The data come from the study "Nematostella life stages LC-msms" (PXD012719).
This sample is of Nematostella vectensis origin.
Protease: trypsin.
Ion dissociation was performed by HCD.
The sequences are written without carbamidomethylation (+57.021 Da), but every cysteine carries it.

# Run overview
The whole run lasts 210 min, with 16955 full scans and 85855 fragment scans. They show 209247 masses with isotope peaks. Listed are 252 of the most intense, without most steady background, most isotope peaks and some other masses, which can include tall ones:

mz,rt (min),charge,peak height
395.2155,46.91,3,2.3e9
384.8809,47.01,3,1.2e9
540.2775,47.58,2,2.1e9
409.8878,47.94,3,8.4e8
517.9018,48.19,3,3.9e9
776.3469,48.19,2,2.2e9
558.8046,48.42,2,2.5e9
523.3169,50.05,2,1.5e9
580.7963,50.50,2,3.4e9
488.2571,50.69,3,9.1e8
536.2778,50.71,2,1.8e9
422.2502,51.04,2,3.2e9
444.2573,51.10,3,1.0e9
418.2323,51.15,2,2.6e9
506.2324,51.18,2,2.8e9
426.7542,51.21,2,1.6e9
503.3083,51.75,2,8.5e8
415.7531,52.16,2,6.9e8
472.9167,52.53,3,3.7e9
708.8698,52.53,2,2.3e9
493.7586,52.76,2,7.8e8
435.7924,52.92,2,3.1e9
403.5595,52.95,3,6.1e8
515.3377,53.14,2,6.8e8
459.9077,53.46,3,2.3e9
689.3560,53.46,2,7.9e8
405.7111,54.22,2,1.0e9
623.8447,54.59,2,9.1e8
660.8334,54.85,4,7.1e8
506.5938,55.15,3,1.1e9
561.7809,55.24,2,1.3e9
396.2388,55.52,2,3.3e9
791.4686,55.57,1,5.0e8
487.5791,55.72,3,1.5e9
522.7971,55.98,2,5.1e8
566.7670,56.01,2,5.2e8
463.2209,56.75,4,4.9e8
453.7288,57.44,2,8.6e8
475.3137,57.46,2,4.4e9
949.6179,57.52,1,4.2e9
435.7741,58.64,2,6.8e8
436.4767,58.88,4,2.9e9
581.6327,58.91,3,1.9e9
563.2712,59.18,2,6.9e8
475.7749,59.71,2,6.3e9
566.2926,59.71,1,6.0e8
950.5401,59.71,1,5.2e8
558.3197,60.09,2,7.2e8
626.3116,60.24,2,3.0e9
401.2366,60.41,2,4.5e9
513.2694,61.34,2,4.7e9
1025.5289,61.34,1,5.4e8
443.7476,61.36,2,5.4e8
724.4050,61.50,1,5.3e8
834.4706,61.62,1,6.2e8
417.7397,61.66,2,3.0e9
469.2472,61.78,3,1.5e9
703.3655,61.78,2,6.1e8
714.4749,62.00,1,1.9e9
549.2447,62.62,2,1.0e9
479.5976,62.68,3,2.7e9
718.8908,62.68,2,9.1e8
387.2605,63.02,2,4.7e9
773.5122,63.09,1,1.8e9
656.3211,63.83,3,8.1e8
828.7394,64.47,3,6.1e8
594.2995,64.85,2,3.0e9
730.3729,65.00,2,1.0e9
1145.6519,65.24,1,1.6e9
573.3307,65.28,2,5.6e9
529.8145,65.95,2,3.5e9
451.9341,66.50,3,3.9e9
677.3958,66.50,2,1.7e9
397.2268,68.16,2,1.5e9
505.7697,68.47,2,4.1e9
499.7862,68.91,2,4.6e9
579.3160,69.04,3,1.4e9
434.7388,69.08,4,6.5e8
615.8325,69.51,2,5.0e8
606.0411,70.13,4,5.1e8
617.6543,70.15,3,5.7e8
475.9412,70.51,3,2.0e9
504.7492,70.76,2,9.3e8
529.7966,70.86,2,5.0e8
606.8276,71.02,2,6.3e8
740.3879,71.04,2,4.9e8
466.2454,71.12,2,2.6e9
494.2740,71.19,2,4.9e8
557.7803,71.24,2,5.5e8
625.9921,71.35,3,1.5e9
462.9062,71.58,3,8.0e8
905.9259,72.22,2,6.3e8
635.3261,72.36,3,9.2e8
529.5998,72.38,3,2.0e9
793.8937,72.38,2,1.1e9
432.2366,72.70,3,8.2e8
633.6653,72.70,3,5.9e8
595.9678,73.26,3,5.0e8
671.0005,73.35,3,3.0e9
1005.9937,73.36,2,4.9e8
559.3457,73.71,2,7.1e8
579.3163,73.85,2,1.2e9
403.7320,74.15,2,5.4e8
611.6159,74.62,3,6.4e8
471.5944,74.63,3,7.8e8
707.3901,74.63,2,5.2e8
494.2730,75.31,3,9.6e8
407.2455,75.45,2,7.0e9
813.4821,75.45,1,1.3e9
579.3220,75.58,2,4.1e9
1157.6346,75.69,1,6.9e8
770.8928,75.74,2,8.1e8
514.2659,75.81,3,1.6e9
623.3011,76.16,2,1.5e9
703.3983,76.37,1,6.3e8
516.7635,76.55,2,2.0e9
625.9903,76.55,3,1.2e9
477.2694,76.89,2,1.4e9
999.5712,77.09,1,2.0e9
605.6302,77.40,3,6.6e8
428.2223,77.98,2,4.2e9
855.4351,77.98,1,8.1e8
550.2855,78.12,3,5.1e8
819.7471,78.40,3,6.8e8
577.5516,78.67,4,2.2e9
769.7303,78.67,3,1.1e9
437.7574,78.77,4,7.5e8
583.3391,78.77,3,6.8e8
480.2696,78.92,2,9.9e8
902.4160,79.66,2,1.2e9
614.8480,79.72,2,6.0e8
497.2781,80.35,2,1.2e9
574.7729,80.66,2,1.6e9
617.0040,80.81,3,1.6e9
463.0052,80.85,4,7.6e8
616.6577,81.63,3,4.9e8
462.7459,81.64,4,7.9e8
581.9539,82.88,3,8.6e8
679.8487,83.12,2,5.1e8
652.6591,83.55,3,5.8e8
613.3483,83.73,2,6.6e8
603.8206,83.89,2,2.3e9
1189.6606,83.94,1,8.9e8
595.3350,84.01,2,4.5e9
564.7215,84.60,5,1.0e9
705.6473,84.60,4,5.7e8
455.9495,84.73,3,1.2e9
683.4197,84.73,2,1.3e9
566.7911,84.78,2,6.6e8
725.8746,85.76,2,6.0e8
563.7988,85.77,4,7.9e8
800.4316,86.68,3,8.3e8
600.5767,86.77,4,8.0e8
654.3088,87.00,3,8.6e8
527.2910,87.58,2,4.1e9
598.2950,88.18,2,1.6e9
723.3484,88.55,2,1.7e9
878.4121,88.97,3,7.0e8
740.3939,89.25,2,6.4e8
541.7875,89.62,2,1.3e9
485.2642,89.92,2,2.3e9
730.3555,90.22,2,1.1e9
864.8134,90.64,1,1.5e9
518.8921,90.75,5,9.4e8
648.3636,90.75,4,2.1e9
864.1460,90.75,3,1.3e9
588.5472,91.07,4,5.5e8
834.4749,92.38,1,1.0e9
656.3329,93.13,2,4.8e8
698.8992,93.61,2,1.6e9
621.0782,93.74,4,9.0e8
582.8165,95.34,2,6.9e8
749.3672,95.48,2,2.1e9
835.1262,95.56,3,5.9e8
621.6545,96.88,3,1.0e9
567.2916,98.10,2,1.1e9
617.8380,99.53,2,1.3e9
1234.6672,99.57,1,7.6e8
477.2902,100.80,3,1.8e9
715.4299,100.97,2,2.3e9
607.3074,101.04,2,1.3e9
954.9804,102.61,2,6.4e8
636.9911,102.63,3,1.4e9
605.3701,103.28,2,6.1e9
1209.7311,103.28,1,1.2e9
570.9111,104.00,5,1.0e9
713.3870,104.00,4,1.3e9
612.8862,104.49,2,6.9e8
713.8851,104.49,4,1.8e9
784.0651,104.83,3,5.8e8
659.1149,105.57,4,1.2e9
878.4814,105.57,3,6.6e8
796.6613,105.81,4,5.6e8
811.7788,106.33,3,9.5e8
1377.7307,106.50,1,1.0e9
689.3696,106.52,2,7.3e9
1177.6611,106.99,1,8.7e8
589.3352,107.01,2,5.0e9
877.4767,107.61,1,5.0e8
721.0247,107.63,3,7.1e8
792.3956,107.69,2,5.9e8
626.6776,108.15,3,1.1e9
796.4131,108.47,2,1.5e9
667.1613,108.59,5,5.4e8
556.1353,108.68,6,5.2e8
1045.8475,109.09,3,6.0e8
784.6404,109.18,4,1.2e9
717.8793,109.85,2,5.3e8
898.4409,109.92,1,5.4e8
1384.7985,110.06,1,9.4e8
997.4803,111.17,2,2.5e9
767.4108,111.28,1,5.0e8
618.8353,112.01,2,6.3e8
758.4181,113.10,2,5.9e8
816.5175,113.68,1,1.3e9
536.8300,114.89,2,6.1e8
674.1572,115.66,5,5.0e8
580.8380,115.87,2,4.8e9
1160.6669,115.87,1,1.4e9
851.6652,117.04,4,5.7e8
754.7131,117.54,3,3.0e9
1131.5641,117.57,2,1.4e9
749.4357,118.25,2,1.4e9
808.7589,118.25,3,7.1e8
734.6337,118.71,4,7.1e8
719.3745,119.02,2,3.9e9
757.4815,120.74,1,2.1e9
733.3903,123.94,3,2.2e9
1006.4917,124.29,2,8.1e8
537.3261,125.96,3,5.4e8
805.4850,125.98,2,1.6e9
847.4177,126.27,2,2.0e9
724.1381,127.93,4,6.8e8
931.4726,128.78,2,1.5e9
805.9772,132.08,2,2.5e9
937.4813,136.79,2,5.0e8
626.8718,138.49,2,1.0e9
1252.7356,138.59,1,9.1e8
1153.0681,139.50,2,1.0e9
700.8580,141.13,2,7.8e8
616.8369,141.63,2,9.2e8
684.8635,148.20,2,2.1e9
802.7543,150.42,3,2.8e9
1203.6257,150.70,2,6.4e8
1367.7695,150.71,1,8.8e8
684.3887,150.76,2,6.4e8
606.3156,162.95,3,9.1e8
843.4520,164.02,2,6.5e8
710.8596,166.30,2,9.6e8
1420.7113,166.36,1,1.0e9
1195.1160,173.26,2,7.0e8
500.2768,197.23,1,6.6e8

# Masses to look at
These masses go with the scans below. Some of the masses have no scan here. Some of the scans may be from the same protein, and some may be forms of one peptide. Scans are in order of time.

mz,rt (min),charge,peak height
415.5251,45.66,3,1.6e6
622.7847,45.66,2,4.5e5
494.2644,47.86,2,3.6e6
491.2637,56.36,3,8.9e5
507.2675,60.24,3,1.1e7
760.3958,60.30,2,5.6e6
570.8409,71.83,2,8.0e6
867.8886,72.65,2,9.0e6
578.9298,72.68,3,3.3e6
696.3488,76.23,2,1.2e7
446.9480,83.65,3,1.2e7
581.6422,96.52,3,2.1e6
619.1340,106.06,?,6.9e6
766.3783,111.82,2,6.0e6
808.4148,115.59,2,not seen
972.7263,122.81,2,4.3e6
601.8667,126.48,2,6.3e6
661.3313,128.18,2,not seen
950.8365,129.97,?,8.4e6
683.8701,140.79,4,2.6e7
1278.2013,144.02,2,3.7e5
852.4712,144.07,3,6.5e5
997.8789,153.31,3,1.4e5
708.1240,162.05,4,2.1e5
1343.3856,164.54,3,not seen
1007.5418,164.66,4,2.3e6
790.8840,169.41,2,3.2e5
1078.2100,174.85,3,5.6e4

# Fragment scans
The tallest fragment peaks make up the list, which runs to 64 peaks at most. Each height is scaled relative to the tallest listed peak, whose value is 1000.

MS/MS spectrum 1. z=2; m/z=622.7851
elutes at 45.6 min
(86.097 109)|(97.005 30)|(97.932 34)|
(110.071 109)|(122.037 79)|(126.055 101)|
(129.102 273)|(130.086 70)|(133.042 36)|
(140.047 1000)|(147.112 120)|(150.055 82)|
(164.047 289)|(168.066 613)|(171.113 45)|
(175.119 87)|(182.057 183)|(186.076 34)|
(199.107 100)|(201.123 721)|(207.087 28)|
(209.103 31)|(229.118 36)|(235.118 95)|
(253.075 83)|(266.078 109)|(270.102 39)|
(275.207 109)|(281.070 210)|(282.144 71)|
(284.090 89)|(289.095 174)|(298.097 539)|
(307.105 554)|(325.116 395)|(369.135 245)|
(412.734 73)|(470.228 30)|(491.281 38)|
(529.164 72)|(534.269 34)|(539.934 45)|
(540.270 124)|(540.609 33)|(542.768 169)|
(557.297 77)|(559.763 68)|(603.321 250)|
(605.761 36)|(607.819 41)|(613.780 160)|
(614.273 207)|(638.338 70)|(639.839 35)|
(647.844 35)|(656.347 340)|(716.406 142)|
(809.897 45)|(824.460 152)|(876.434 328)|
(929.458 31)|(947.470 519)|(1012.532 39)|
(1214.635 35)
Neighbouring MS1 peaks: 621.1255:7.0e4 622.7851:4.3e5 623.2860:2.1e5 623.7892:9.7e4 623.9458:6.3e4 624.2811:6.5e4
Identified fragments: 175.119 -> y1 +R | 603.321 -> y6 | 716.406 -> y7 +I | 876.434 -> y8 +C | 947.470 -> y9 +A | 542.768 -> y10²⁺ +H | 298.097 -> b2 +CH | 369.135 -> b3 +A | 529.164 -> b4 +C | 929.458 -> y9-H2O | 133.042 -> a1 | 270.102 -> a2 | 613.780 -> p-H2O²⁺ | 614.273 -> p-NH3²⁺ | 86.097 -> imm L/I | 110.071 -> imm H
Leading candidate: CHACIGGTNVR (almost certain)

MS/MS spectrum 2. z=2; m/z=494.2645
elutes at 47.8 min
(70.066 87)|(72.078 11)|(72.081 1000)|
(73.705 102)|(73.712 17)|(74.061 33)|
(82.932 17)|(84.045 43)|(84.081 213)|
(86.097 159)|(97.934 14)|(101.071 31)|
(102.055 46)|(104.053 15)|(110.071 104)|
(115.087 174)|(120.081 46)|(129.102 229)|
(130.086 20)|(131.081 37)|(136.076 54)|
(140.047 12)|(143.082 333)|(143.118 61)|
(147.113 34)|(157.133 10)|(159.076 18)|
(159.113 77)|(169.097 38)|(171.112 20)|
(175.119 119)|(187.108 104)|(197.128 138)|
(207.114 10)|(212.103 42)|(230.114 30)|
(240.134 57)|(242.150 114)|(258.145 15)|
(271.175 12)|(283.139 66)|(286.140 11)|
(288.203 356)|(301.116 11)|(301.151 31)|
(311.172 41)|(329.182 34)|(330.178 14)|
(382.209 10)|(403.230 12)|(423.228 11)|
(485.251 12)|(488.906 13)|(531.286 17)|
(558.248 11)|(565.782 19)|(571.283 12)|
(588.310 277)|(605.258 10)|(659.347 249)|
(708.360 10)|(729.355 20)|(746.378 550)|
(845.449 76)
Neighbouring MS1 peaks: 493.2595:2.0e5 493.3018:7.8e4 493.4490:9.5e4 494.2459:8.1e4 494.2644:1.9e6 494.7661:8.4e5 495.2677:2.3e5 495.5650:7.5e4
Identified fragments: 175.119 -> y1 +R | 288.203 -> y2 +I | 403.230 -> y3 +D | 531.286 -> y4 +Q | 588.310 -> y5 +G | 659.347 -> y6 +A | 330.178 -> y6²⁺ | 746.378 -> y7 +S | 845.449 -> y8 +V | 423.228 -> y8²⁺ | 143.082 -> b2 +AA | 242.150 -> b3 +V | 329.182 -> b4 +S | 271.175 -> y2-NH3 | 571.283 -> y5-NH3 | 729.355 -> y7-NH3 | 311.172 -> b4-H2O | 382.209 -> b5-H2O | 115.087 -> a2 | 131.081 -> internal-SA-CO | 143.118 -> internal-AV-CO | 159.076 -> internal-SA | 159.113 -> internal-VS-CO | 169.097 -> internal-VS-H2O | 171.112 -> internal-AV | 187.108 -> internal-VS | 240.134 -> internal-AVS-H2O | 258.145 -> internal-AVS | 301.116 -> internal-GQD | 72.081 -> imm V | 84.045 -> imm Q-NH3 | 86.097 -> imm L/I | 101.071 -> imm Q
Leading candidate: AAVSAGQDIR (almost certain)

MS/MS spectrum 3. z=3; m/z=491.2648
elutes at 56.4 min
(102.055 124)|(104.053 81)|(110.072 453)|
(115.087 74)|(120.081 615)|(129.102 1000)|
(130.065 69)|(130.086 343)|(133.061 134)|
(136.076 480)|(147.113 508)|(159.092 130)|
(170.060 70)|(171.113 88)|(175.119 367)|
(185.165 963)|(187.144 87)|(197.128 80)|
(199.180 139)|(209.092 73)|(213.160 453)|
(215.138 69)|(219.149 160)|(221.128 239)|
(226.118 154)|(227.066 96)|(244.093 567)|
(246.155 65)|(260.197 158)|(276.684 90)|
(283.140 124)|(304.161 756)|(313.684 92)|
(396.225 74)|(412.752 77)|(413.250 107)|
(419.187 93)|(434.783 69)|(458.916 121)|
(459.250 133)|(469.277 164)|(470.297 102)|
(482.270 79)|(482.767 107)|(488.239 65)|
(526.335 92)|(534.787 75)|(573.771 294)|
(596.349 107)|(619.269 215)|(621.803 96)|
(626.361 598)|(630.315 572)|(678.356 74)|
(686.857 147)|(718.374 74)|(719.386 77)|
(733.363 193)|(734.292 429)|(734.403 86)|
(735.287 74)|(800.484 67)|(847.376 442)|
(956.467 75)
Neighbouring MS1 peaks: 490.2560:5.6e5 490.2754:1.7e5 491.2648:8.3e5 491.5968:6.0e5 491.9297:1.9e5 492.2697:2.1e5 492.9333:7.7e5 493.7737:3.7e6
Identified fragments: 175.119 -> y1 +R | 304.161 -> y2 +E | 419.187 -> y3 +D | 619.269 -> y5 +AE | 734.292 -> y6 +D | 847.376 -> y7 +L | 488.239 -> y8²⁺ +K | 573.771 -> y10²⁺ +GN | 630.315 -> y11²⁺ +L | 686.857 -> y12²⁺ +L | 213.160 -> b2 +VL | 621.803 -> y11-NH3²⁺ | 185.165 -> a2 | 413.250 -> internal-LGNK | 102.055 -> imm E
Leading candidate: VLLGNKLDAEDER (almost certain)

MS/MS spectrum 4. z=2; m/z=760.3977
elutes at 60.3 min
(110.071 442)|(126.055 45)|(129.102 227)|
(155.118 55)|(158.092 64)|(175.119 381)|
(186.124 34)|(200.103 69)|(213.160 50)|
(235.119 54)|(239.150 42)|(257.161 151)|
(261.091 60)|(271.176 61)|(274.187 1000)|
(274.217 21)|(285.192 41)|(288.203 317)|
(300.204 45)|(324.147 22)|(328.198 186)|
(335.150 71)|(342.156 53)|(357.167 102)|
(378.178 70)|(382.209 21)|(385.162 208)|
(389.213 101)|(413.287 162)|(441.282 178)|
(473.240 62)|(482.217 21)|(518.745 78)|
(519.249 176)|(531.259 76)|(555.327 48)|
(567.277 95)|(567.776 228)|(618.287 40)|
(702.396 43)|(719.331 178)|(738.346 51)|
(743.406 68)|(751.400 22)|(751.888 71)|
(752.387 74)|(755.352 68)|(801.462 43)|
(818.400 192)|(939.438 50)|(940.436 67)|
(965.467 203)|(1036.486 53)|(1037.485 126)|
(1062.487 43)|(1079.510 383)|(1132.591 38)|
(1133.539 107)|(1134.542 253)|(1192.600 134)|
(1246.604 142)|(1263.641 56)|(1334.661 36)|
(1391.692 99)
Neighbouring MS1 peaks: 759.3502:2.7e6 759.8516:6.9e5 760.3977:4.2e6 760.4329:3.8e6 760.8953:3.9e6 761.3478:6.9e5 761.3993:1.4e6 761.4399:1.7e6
Identified fragments: 175.119 -> y1 +R | 274.187 -> y2 +V | 389.213 -> y3 +D | 618.287 -> y5 +ND | 719.331 -> y6 +T | 818.400 -> y7 +V | 965.467 -> y8 +F | 1079.510 -> y9 +N | 1192.600 -> y10 +I | 1263.641 -> y11 +A | 1334.661 -> y12 +A | 1391.692 -> y13 +G | 186.124 -> b2 +KG | 257.161 -> b3 +A | 328.198 -> b4 +A | 441.282 -> b5 +I | 555.327 -> b6 +N | 702.396 -> b7 +F | 801.462 -> b8 +V | 1246.604 -> b12 | 158.092 -> y1-NH3 | 1062.487 -> y9-NH3 | 531.259 -> y9-H2O²⁺ | 239.150 -> b3-H2O | 300.204 -> a4 | 413.287 -> a5 | 751.888 -> p-NH3²⁺ | 200.103 -> internal-GAA | 752.387 -> p-NH3²⁺ iso1
Leading candidate: KGAAINFVTNDDVR (almost certain)

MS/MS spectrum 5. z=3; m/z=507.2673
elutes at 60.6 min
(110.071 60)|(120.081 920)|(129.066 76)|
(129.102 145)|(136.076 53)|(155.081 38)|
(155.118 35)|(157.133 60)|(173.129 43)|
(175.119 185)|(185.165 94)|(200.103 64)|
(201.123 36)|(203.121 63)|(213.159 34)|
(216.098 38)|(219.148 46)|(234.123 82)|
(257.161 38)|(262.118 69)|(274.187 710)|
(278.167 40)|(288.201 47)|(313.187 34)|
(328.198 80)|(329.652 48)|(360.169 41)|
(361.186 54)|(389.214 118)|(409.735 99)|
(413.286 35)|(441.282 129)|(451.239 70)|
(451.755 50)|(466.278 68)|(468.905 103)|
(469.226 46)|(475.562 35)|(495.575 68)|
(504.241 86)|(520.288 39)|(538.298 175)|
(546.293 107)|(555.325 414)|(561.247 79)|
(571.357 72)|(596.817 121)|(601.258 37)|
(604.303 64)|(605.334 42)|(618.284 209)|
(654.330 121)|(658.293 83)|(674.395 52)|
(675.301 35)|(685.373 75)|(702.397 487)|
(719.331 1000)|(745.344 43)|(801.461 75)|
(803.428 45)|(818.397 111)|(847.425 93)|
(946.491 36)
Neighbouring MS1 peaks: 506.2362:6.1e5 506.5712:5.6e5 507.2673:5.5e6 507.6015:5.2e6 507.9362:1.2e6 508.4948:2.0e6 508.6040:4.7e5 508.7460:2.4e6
The same neutral mass as scan 4, in a different charge state and at about the same time. Shared peaks include scan 4's b7, b8, y1, y2, y3, y5, y6 and y7.
Identified fragments: 175.119 -> y1 +R | 274.187 -> y2 +V | 389.214 -> y3 +D | 504.241 -> y4 +D | 618.284 -> y5 +N | 719.331 -> y6 +T | 360.169 -> y6²⁺ | 818.397 -> y7 +V | 257.161 -> b3 +KGA | 328.198 -> b4 +A | 441.282 -> b5 +I | 555.325 -> b6 +N | 278.167 -> b6²⁺ | 702.397 -> b7 +F | 801.461 -> b8 +V | 451.755 -> b9²⁺ +T | 601.258 -> y5-NH3 | 120.081 -> b3-H2O²⁺ | 538.298 -> b6-NH3 | 685.373 -> b7-NH3 | 413.286 -> a5 | 674.395 -> a7 | 129.066 -> internal-GA | 173.129 -> internal-VT-CO | 200.103 -> internal-GAA | 201.123 -> internal-VT | 216.098 -> internal-TN | 234.123 -> internal-NF-CO | 262.118 -> internal-NF | 313.187 -> internal-GAAI | 361.186 -> internal-NFV
Leading candidate: KGAAINFVTNDDVR (almost certain)

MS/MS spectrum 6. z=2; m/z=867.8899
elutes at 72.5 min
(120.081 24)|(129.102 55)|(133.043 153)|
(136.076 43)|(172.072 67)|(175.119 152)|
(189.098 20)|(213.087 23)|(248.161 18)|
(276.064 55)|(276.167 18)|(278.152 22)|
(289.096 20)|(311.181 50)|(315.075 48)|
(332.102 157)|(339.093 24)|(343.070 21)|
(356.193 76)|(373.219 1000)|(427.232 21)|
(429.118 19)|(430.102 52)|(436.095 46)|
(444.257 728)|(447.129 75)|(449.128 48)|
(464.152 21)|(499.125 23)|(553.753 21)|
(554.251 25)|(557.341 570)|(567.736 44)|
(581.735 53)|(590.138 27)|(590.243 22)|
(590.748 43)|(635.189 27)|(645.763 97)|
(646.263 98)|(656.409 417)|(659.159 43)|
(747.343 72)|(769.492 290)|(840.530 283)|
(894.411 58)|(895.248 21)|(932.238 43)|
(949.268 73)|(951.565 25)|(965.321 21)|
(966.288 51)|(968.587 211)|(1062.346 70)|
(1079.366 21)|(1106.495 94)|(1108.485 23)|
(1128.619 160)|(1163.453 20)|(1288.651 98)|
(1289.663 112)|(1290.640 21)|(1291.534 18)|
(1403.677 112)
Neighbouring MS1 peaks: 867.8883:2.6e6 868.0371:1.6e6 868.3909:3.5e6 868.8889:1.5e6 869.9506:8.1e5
Identified fragments: 175.119 -> y1 +R | 276.167 -> y2 +T | 373.219 -> y3 +P | 444.257 -> y4 +A | 557.341 -> y5 +L | 656.409 -> y6 +V | 769.492 -> y7 +L | 840.530 -> y8 +A | 968.587 -> y9 +Q | 1128.619 -> y10 +C | 1288.651 -> y11 +C | 1403.677 -> y12 +D | 172.072 -> b2 +NG | 332.102 -> b3 +C | 447.129 -> b4 +D | 895.248 -> b7 +CCQ | 966.288 -> b8 +A | 1079.366 -> b9 +L | 1291.534 -> b11 +VL | 356.193 -> y3-NH3 | 427.232 -> y4-NH3 | 951.565 -> y9-NH3 | 315.075 -> b3-NH3 | 429.118 -> b4-H2O | 430.102 -> b4-NH3 | 590.138 -> b5-NH3 | 949.268 -> b8-NH3 | 1062.346 -> b9-NH3 | 276.064 -> internal-CD | 289.096 -> internal-CQ | 436.095 -> internal-CDC | 449.128 -> internal-CCQ | 133.043 -> imm C(cam) | 1289.663 -> y11 iso1
Leading candidate: NGCDCCQALVLAPTR (almost certain)

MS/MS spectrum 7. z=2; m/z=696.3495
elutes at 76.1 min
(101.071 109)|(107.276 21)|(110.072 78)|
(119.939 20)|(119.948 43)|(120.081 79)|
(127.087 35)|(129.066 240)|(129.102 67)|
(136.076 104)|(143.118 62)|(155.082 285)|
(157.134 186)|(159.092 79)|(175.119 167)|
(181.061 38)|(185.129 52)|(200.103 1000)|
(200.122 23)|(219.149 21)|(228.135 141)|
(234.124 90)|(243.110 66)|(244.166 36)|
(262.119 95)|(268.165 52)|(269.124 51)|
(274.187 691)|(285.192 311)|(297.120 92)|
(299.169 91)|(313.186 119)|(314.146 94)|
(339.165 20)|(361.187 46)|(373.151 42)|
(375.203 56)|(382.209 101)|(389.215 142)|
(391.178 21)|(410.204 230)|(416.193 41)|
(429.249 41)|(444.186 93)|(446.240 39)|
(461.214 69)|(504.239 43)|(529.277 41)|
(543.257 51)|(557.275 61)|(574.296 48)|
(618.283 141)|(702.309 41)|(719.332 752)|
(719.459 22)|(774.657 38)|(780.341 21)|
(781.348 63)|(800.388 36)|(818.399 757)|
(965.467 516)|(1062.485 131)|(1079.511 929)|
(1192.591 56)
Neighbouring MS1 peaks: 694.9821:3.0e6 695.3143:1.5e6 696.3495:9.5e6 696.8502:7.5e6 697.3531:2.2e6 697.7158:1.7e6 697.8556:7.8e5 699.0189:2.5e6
Compared with scan 5, this peptide measures about 128.10 Da lighter. Shared peaks include that scan's y1, y2, y3, y4, y5, y6 and y7. Shifted by that mass: that scan's b3 to 129.066 (b2 here), b4 to 200.103 (b3 here), b5 to 313.186 (b4 here), b7 to 574.296 (b6 here).
Identified fragments: 175.119 -> y1 +R | 274.187 -> y2 +V | 389.215 -> y3 +D | 504.239 -> y4 +D | 618.283 -> y5 +N | 719.332 -> y6 +T | 818.399 -> y7 +V | 965.467 -> y8 +F | 1079.511 -> y9 +N | 1192.591 -> y10 +I | 129.066 -> b2 +GA | 200.103 -> b3 +A | 313.186 -> b4 +I | 574.296 -> b6 +NF | 702.309 -> y6-NH3 | 800.388 -> y7-H2O | 1062.485 -> y9-NH3 | 410.204 -> b5-NH3 | 557.275 -> b6-NH3 | 101.071 -> a2 | 285.192 -> a4 | 157.134 -> internal-AI-CO | 185.129 -> internal-AI | 228.135 -> internal-IN | 234.124 -> internal-NF-CO | 262.119 -> internal-NF | 299.169 -> internal-AIN | 361.187 -> internal-NFV | 375.203 -> internal-INF | 446.240 -> internal-AINF | 120.081 -> imm F
Leading candidate: GAAINFVTNDDVR (almost certain)

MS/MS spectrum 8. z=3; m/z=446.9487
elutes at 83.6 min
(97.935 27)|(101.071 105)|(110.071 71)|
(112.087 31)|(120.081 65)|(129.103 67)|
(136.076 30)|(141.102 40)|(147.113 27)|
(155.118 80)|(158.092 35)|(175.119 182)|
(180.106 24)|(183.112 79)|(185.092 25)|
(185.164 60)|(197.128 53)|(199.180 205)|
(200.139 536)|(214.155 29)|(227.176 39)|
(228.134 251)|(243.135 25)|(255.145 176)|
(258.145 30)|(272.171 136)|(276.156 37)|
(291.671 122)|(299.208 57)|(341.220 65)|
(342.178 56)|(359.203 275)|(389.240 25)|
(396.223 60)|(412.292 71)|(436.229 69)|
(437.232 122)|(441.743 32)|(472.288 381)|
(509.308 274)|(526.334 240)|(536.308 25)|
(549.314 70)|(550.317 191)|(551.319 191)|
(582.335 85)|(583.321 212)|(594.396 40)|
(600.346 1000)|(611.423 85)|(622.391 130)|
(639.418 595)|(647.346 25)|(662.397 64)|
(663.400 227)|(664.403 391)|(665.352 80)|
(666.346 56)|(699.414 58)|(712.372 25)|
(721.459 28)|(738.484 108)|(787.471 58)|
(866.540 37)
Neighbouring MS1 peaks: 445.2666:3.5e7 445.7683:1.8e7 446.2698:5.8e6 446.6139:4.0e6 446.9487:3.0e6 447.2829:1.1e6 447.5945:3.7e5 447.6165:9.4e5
Identified fragments: no ion series assigned
Leading candidate: no confident match

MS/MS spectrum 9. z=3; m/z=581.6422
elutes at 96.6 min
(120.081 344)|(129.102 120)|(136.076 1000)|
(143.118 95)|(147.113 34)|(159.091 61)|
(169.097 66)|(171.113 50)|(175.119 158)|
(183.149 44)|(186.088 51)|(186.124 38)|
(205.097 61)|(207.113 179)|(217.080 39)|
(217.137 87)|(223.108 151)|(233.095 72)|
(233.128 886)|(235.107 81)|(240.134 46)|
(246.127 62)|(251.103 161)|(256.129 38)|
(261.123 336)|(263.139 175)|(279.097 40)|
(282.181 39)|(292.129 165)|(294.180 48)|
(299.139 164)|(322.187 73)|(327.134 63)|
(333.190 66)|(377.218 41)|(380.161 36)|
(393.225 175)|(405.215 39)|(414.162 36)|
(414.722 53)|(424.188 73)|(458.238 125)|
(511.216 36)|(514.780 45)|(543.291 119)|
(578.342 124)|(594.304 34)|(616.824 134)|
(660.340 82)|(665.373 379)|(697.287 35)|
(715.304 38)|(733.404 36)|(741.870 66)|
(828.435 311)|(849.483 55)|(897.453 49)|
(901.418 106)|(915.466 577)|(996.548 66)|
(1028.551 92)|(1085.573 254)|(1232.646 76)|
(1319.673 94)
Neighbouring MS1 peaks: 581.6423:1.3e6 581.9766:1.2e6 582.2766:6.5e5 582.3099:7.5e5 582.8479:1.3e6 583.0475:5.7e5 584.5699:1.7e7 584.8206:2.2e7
Identified fragments: 147.113 -> y1 +K | 849.483 -> y7 | 996.548 -> y8 +F | 279.097 -> b2 +YD | 129.102 -> y1-H2O | 251.103 -> a2 | 120.081 -> imm F | 136.076 -> imm Y
Leading candidate: YDGQIAVFGIEFQKK (highly likely)

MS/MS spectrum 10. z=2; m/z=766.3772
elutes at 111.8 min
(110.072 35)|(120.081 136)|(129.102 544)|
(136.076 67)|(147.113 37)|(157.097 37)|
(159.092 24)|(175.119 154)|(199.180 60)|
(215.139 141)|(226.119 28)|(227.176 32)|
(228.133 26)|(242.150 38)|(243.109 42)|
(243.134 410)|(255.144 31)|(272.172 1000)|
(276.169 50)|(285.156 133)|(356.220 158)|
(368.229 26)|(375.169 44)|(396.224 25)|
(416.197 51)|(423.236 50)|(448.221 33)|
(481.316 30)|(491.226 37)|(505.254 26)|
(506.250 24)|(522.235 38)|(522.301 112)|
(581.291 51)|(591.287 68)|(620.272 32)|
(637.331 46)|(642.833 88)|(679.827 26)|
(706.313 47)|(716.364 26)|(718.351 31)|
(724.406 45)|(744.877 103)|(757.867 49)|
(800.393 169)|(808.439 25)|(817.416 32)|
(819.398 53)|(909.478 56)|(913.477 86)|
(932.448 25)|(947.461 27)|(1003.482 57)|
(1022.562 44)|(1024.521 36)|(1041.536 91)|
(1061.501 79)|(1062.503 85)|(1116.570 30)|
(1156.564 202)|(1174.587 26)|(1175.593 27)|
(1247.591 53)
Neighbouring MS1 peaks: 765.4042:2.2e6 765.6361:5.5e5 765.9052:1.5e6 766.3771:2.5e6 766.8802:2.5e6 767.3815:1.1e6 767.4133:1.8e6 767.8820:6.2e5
Identified fragments: no ion series assigned
Leading candidate: unidentified

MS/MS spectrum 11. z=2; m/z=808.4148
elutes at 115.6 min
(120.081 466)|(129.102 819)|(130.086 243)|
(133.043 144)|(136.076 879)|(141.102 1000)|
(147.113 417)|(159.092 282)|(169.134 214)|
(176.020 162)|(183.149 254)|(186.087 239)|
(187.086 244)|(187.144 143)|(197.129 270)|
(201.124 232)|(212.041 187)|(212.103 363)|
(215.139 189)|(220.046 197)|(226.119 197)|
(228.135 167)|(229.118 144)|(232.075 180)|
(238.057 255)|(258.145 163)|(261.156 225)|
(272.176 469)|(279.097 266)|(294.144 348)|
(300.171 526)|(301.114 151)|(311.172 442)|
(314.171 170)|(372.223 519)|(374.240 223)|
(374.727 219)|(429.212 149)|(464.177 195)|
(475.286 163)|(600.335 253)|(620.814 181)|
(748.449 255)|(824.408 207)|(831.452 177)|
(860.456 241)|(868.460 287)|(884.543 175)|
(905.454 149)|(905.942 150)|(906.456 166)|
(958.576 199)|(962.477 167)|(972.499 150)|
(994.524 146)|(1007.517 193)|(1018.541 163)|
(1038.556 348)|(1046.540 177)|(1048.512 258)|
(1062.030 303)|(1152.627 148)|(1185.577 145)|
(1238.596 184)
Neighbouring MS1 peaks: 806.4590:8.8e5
Identified fragments: 147.113 -> y1 +K | 868.460 -> y7 | 1038.556 -> y9 +AV | 279.097 -> b2 +YD | 464.177 -> b4 +GQ | 129.102 -> y1-H2O | 130.086 -> y1-NH3 | 258.145 -> y2-NH3 | 1046.540 -> b10-H2O | 301.114 -> internal-DGQ | 120.081 -> imm F | 136.076 -> imm Y
Leading candidate: YDGQIAVFGIEFQK via the M+1 peak (about even)

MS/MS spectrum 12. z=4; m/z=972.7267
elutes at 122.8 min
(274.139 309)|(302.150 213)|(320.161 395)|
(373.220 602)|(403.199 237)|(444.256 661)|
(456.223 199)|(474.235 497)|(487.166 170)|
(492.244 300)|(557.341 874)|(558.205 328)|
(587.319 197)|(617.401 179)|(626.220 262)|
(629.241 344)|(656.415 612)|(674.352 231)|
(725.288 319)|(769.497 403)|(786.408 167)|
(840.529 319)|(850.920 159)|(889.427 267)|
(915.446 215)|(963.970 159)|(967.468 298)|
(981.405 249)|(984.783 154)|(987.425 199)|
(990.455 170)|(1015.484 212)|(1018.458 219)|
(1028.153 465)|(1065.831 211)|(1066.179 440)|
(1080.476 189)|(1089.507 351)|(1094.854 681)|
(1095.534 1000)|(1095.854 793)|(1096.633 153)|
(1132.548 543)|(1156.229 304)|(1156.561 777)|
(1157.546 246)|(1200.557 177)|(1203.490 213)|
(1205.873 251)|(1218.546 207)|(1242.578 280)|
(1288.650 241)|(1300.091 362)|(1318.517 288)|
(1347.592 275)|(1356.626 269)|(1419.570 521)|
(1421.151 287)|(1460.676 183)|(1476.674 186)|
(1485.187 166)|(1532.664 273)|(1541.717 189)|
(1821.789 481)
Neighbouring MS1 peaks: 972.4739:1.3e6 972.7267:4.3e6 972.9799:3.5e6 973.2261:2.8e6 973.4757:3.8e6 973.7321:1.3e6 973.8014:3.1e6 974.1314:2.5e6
Identified fragments: 373.220 -> y3 +PTR | 444.256 -> y4 +A | 557.341 -> y5 +L | 656.415 -> y6 +V | 769.497 -> y7 +L | 840.529 -> y8 +A | 1288.650 -> y11 +CCQ | 1242.578 -> y21²⁺ | 1300.091 -> y22²⁺ +D | 1356.626 -> y23²⁺ +I | 1421.151 -> y24²⁺ +E | 1485.187 -> y25²⁺ +Q | 990.455 -> y25³⁺ | 1541.717 -> y26²⁺ +L | 1028.153 -> y26³⁺ | 1065.831 -> y27³⁺ +I | 1094.854 -> y28³⁺ +S | 1132.548 -> y29³⁺ +I | 1156.229 -> y30³⁺ +A | 274.139 -> b3 +TAT | 492.244 -> b5 +FA | 1476.674 -> y25-NH3²⁺ | 403.199 -> b4-H2O | 474.235 -> b5-H2O | 587.319 -> b6-H2O | 674.352 -> b7-H2O | 302.150 -> internal-ATF-H2O | 320.161 -> internal-ATF | 1156.561 -> y30³⁺ iso1
Leading candidate: TATFAISILQEIDTNYKDKNGCDCCQALVLAPTR via the M+1 peak (almost certain)

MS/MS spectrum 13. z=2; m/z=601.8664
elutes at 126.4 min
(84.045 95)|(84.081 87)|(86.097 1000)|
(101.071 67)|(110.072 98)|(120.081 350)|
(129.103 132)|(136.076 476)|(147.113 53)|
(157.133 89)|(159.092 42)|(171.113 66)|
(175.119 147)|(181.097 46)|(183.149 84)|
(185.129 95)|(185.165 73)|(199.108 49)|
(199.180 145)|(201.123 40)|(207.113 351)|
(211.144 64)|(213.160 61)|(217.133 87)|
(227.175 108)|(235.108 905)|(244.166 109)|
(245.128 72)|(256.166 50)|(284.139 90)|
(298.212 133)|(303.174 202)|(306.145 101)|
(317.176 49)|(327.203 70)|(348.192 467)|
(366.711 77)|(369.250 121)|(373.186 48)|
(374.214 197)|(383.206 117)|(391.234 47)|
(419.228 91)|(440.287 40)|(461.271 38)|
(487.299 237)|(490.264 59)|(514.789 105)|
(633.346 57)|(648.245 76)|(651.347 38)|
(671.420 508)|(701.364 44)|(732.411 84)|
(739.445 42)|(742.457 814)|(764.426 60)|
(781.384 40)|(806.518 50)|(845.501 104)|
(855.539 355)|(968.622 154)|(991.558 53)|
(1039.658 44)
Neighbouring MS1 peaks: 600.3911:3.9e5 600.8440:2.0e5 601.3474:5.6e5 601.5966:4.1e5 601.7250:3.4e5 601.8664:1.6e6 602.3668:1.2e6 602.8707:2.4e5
Identified fragments: 175.119 -> y1 +R | 303.174 -> y3 +GA | 374.214 -> y4 +A | 487.299 -> y5 +L | 671.420 -> y7 +AI | 742.457 -> y8 +A | 855.539 -> y9 +L | 968.622 -> y10 +L | 1039.658 -> y11 +A | 235.108 -> b2 +YA | 348.192 -> b3 +L | 461.271 -> b4 +L | 207.113 -> a2 | 157.133 -> internal-AL-CO | 185.129 -> internal-AL | 199.180 -> internal-LL-CO | 227.175 -> internal-LL | 256.166 -> internal-LAA | 298.212 -> internal-ALL | 369.250 -> internal-ALLA | 86.097 -> imm L/I | 136.076 -> imm Y
Leading candidate: YALLAAILAGAR (almost certain)

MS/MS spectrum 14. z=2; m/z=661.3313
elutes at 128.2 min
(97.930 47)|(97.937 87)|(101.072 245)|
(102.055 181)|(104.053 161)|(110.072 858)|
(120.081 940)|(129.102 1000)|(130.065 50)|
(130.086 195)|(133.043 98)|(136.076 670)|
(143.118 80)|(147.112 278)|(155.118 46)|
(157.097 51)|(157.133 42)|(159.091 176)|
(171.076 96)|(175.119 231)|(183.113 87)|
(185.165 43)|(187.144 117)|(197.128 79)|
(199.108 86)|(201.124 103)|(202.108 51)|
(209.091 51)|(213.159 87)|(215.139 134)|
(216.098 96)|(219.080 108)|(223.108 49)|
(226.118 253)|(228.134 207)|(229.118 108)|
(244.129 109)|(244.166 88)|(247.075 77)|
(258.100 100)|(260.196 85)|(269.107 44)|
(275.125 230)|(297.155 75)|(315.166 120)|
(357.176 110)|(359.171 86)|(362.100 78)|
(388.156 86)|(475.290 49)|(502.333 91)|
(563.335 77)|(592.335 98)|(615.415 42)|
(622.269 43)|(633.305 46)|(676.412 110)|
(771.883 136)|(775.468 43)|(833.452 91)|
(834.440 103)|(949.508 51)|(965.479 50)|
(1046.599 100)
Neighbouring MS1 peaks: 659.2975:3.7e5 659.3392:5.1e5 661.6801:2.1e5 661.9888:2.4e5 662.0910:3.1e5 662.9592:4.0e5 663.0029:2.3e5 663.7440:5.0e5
Identified fragments: 175.119 -> y1 +R | 563.335 -> y5 | 676.412 -> y6 +L | 775.468 -> y7 +V | 247.075 -> b2 +DM | 362.100 -> b3 +D | 219.080 -> a2 | 104.053 -> imm M | 120.081 -> imm F
Leading candidate: DMDANVLAGFLR (more likely than not)

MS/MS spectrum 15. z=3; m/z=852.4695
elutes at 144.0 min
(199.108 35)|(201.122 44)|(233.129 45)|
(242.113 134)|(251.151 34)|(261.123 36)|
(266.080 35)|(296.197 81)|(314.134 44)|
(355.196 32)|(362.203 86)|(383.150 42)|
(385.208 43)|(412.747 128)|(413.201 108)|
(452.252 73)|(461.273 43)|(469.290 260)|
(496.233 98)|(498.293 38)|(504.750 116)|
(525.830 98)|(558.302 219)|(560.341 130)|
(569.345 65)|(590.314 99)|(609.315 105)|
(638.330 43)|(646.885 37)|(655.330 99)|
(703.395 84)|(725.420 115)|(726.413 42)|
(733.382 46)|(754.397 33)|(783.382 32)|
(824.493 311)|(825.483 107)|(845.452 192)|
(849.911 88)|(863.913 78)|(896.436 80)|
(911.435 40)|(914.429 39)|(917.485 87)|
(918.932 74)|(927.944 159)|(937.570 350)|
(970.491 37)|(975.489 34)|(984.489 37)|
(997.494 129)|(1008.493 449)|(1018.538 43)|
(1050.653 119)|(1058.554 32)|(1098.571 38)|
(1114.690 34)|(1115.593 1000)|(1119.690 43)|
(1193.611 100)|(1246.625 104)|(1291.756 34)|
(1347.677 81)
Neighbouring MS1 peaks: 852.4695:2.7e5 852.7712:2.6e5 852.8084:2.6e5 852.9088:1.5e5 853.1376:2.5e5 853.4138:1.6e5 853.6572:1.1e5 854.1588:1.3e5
Identified fragments: 362.203 -> y3 +TNK | 461.273 -> y4 +V | 590.314 -> y5 +E | 703.395 -> y6 +L | 917.485 -> y8 +DV | 1018.538 -> y9 +T | 1115.593 -> y10 +P | 558.302 -> y10²⁺ | 1246.625 -> y11 +M | 1347.677 -> y12 +T | 498.293 -> b5 | 725.420 -> b7 +QV | 824.493 -> b8 +V | 937.570 -> b9 +L | 1050.653 -> b10 +L | 1098.571 -> y10-NH3 | 609.315 -> b6-NH3 | 1119.690 -> b11-H2O | 1291.756 -> b13-H2O | 199.108 -> internal-PT | 201.122 -> internal-LS | 314.134 -> internal-PTD | 385.208 -> internal-PTSV | 413.201 -> internal-PTDV | 655.330 -> internal-PTDVLE
Leading candidate: LPTSVQVVLLSATMPTDVLEVTNK (almost certain)

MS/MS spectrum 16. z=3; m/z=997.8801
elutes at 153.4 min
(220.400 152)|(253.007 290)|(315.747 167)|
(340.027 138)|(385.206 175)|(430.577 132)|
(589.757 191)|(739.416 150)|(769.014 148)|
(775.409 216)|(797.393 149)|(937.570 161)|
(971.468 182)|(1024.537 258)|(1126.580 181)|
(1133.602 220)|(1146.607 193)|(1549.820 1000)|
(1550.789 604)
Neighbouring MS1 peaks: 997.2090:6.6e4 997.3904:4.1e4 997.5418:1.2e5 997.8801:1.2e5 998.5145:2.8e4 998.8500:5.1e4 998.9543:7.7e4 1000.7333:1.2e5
Identified fragments: 1024.537 -> y8 | 1549.820 -> y13 | 775.409 -> y13²⁺ | 937.570 -> b9 | 385.206 -> internal-PTSV
Leading candidate: LPTSVQVVLLSATMPTDVLEVTNKFMR via the M+2 peak (about even)

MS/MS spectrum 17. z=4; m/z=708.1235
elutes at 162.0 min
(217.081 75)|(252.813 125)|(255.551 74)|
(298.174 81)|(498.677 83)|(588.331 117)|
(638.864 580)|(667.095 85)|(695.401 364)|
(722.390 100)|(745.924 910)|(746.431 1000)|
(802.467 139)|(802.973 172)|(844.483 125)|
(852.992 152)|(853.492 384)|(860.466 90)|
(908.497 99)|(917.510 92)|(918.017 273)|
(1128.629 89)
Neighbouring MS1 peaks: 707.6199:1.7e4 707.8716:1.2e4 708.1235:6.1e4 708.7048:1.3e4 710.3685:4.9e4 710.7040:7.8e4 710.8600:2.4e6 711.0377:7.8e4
Identified fragments: 588.331 -> y10²⁺ | 638.864 -> y11²⁺ +T | 695.401 -> y12²⁺ +I | 745.924 -> y13²⁺ +T | 802.467 -> y14²⁺ +L | 852.992 -> y15²⁺ +T | 917.510 -> y16²⁺ +E | 860.466 -> y7-NH3 | 844.483 -> y15-NH3²⁺ | 908.497 -> y16-H2O²⁺ | 217.081 -> internal-DT | 746.431 -> y13²⁺ iso1 | 802.973 -> y14²⁺ iso1 | 853.492 -> y15²⁺ iso1 | 918.017 -> y16²⁺ iso1
Leading candidate: LDTLCDLYETLTITQAVIFANTRR via the M+2 peak (highly likely)

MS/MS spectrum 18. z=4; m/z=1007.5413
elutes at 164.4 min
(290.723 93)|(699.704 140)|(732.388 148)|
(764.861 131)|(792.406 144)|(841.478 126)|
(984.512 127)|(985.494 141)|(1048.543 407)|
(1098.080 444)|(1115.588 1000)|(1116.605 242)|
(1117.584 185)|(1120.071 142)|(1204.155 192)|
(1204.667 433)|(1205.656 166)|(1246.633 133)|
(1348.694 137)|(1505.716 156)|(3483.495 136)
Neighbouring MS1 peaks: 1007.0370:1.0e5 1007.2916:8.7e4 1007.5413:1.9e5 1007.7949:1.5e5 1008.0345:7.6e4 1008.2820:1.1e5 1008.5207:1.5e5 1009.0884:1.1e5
Identified fragments: 1115.588 -> y10 | 1246.633 -> y11 +M | 792.406 -> b13²⁺ | 984.512 -> b17²⁺ | 1048.543 -> b18²⁺ +Q | 1098.080 -> b19²⁺ +V | 732.388 -> b19³⁺ | 1204.155 -> b21²⁺ +VL
Leading candidate: GFKDQIYDVFTRLPTSVQVVLLSATMPTDVLEVTNK via the M+2 peak (about even)

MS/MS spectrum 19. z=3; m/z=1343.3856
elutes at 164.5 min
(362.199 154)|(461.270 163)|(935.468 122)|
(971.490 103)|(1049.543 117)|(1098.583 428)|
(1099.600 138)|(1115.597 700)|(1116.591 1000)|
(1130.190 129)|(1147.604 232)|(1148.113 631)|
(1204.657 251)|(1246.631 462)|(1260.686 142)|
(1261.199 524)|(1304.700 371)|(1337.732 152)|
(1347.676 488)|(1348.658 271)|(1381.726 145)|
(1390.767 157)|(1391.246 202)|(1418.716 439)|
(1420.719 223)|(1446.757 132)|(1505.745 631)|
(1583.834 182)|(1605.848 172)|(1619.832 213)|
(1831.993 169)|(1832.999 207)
Identified fragments: 362.199 -> y3 +TNK | 461.270 -> y4 +V | 1115.597 -> y10 | 1246.631 -> y11 +M | 1347.676 -> y12 +T | 1418.716 -> y13 +A | 1505.745 -> y14 +S | 935.468 -> b16²⁺ | 1098.583 -> b19²⁺ +VQV | 1148.113 -> b20²⁺ +V | 1204.657 -> b21²⁺ +L | 1261.199 -> b22²⁺ +L | 1304.700 -> b23²⁺ +S | 1390.767 -> b25²⁺ +AT | 1832.999 -> b33²⁺ | 1381.726 -> b25-H2O²⁺ | 1116.591 -> y10 iso1
Leading candidate: GFKDQ[Deamidated]IYDVFTRLPTSVQVVLLSATMPTDVLEVTNK via the M+2 peak (more likely than not); alternatively GFKDQIYDVFTRLPTSVQVVLLSATMPTDVLEVTNK via the M+3 peak (less likely); alternatively GFKDQIYDVFTRLPTSVQ[Deamidated]VVLLSATMPTDVLEVTNK via the M+2 peak (less likely)
The extra dalton could be deamidation or an isotope peak.

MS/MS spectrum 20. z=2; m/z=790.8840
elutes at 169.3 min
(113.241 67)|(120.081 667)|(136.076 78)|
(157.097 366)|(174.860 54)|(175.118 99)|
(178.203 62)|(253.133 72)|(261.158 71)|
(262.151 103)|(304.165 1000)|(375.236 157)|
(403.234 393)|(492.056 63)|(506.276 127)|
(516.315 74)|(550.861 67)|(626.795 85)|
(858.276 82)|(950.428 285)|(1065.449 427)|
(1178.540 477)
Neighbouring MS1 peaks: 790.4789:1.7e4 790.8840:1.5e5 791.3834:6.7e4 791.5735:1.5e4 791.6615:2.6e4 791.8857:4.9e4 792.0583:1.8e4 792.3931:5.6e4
Identified fragments: 175.118 -> y1 +R | 262.151 -> y2 +S | 375.236 -> y3 +L | 506.276 -> y4 +M | 950.428 -> y8 | 1065.449 -> y9 +D | 1178.540 -> y10 +L | 157.097 -> b1 +[Carbamyl]-L | 304.165 -> b2 +F | 403.234 -> b3 +V | 516.315 -> b4 +L | 120.081 -> imm F
Leading candidate: [Carbamyl]-LFVLDEADEMLSR (highly likely)

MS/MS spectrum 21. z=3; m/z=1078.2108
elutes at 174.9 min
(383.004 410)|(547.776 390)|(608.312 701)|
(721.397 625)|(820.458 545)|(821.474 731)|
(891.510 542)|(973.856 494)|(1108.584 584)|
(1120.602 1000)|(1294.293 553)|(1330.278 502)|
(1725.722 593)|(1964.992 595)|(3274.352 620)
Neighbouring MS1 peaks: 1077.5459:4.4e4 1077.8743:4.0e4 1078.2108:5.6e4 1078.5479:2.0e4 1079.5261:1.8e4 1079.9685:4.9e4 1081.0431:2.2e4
Identified fragments: 608.312 -> y5 | 721.397 -> y6 +I | 820.458 -> y7 +V | 891.510 -> y8 +A | 1120.602 -> y10 +TQ
Leading candidate: EDWKLDTLCDLYETLTITQAVIFANTR via the M+3 peak (about even)

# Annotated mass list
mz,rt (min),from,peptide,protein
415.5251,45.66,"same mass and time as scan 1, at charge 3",CHACIGGTNVR,RNA helicase (A7RTJ5)
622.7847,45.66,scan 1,CHACIGGTNVR,RNA helicase (A7RTJ5)
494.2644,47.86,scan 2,AAVSAGQDIR,Uncharacterized protein (A7RQD5)
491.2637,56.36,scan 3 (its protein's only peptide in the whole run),VLLGNKLDAEDER,Ras-related protein Rab-1 (A7S5I3) (rests on one peptide)
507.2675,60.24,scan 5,KGAAINFVTNDDVR,RNA helicase (A7RTJ5)
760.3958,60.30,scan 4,KGAAINFVTNDDVR,RNA helicase (A7RTJ5)
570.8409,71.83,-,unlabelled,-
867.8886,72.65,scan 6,NGCDCCQALVLAPTR,RNA helicase (A7RTJ5)
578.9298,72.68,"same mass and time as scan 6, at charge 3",NGCDCCQALVLAPTR,RNA helicase (A7RTJ5)
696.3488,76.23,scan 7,GAAINFVTNDDVR,RNA helicase (A7RTJ5)
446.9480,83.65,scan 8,unlabelled,-
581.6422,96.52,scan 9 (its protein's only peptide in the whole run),YDGQIAVFGIEFQKK,THIF-type NAD/FAD binding fold domain-containing protein (A7T5P1) (rests on one peptide)
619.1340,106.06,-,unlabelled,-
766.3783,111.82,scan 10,unlabelled,-
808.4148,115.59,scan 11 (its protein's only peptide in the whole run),YDGQIAVFGIEFQK via the M+1 peak (uncertain),"THIF-type NAD/FAD binding fold domain-containing protein (A7T5P1), if the peptide is right (rests on one peptide)"
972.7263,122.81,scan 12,TATFAISILQEIDTNYKDKNGCDCCQALVLAPTR via the M+1 peak,RNA helicase (A7RTJ5)
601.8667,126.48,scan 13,YALLAAILAGAR,Uncharacterized protein (A7RQD5)
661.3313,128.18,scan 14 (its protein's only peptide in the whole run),DMDANVLAGFLR (uncertain),"Origin recognition complex subunit 5 (A7SVN7), if the peptide is right (rests on one peptide)"
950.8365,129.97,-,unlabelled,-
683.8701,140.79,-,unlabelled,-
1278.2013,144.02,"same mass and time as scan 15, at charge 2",LPTSVQVVLLSATMPTDVLEVTNK,RNA helicase (A7RTJ5)
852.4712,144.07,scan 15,LPTSVQVVLLSATMPTDVLEVTNK,RNA helicase (A7RTJ5)
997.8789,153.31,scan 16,LPTSVQVVLLSATMPTDVLEVTNKFMR via the M+2 peak (uncertain),"RNA helicase (A7RTJ5), if the peptide is right"
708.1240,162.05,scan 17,LDTLCDLYETLTITQAVIFANTRR via the M+2 peak,RNA helicase (A7RTJ5)
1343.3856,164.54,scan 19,GFKDQ[Deamidated]IYDVFTRLPTSVQVVLLSATMPTDVLEVTNK via the M+2 peak (uncertain),RNA helicase (A7RTJ5)
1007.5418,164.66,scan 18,GFKDQIYDVFTRLPTSVQVVLLSATMPTDVLEVTNK via the M+2 peak (uncertain),"RNA helicase (A7RTJ5), if the peptide is right"
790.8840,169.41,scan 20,[Carbamyl]-LFVLDEADEMLSR,RNA helicase (A7RTJ5)
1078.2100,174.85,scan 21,EDWKLDTLCDLYETLTITQAVIFANTR via the M+3 peak (uncertain),"RNA helicase (A7RTJ5), if the peptide is right"

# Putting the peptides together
- Scans 1, 4, 5, 6, 7, 12, 15, 17, 19 and 20: 9 peptides of RNA helicase (NEMVEDRAFT_v1g236625, A7RTJ5). These scans cover residues 84-117, 138-148, 184-232, 266-289 and 375-388 of its 412 residues. Scans 16, 18 and 21 may belong here too.
- Scans 2 and 13: 2 peptides of Uncharacterized protein (NEMVEDRAFT_v1g239950, A7RQD5). These scans cover residues 57-68 and 178-187 of its 513 residues.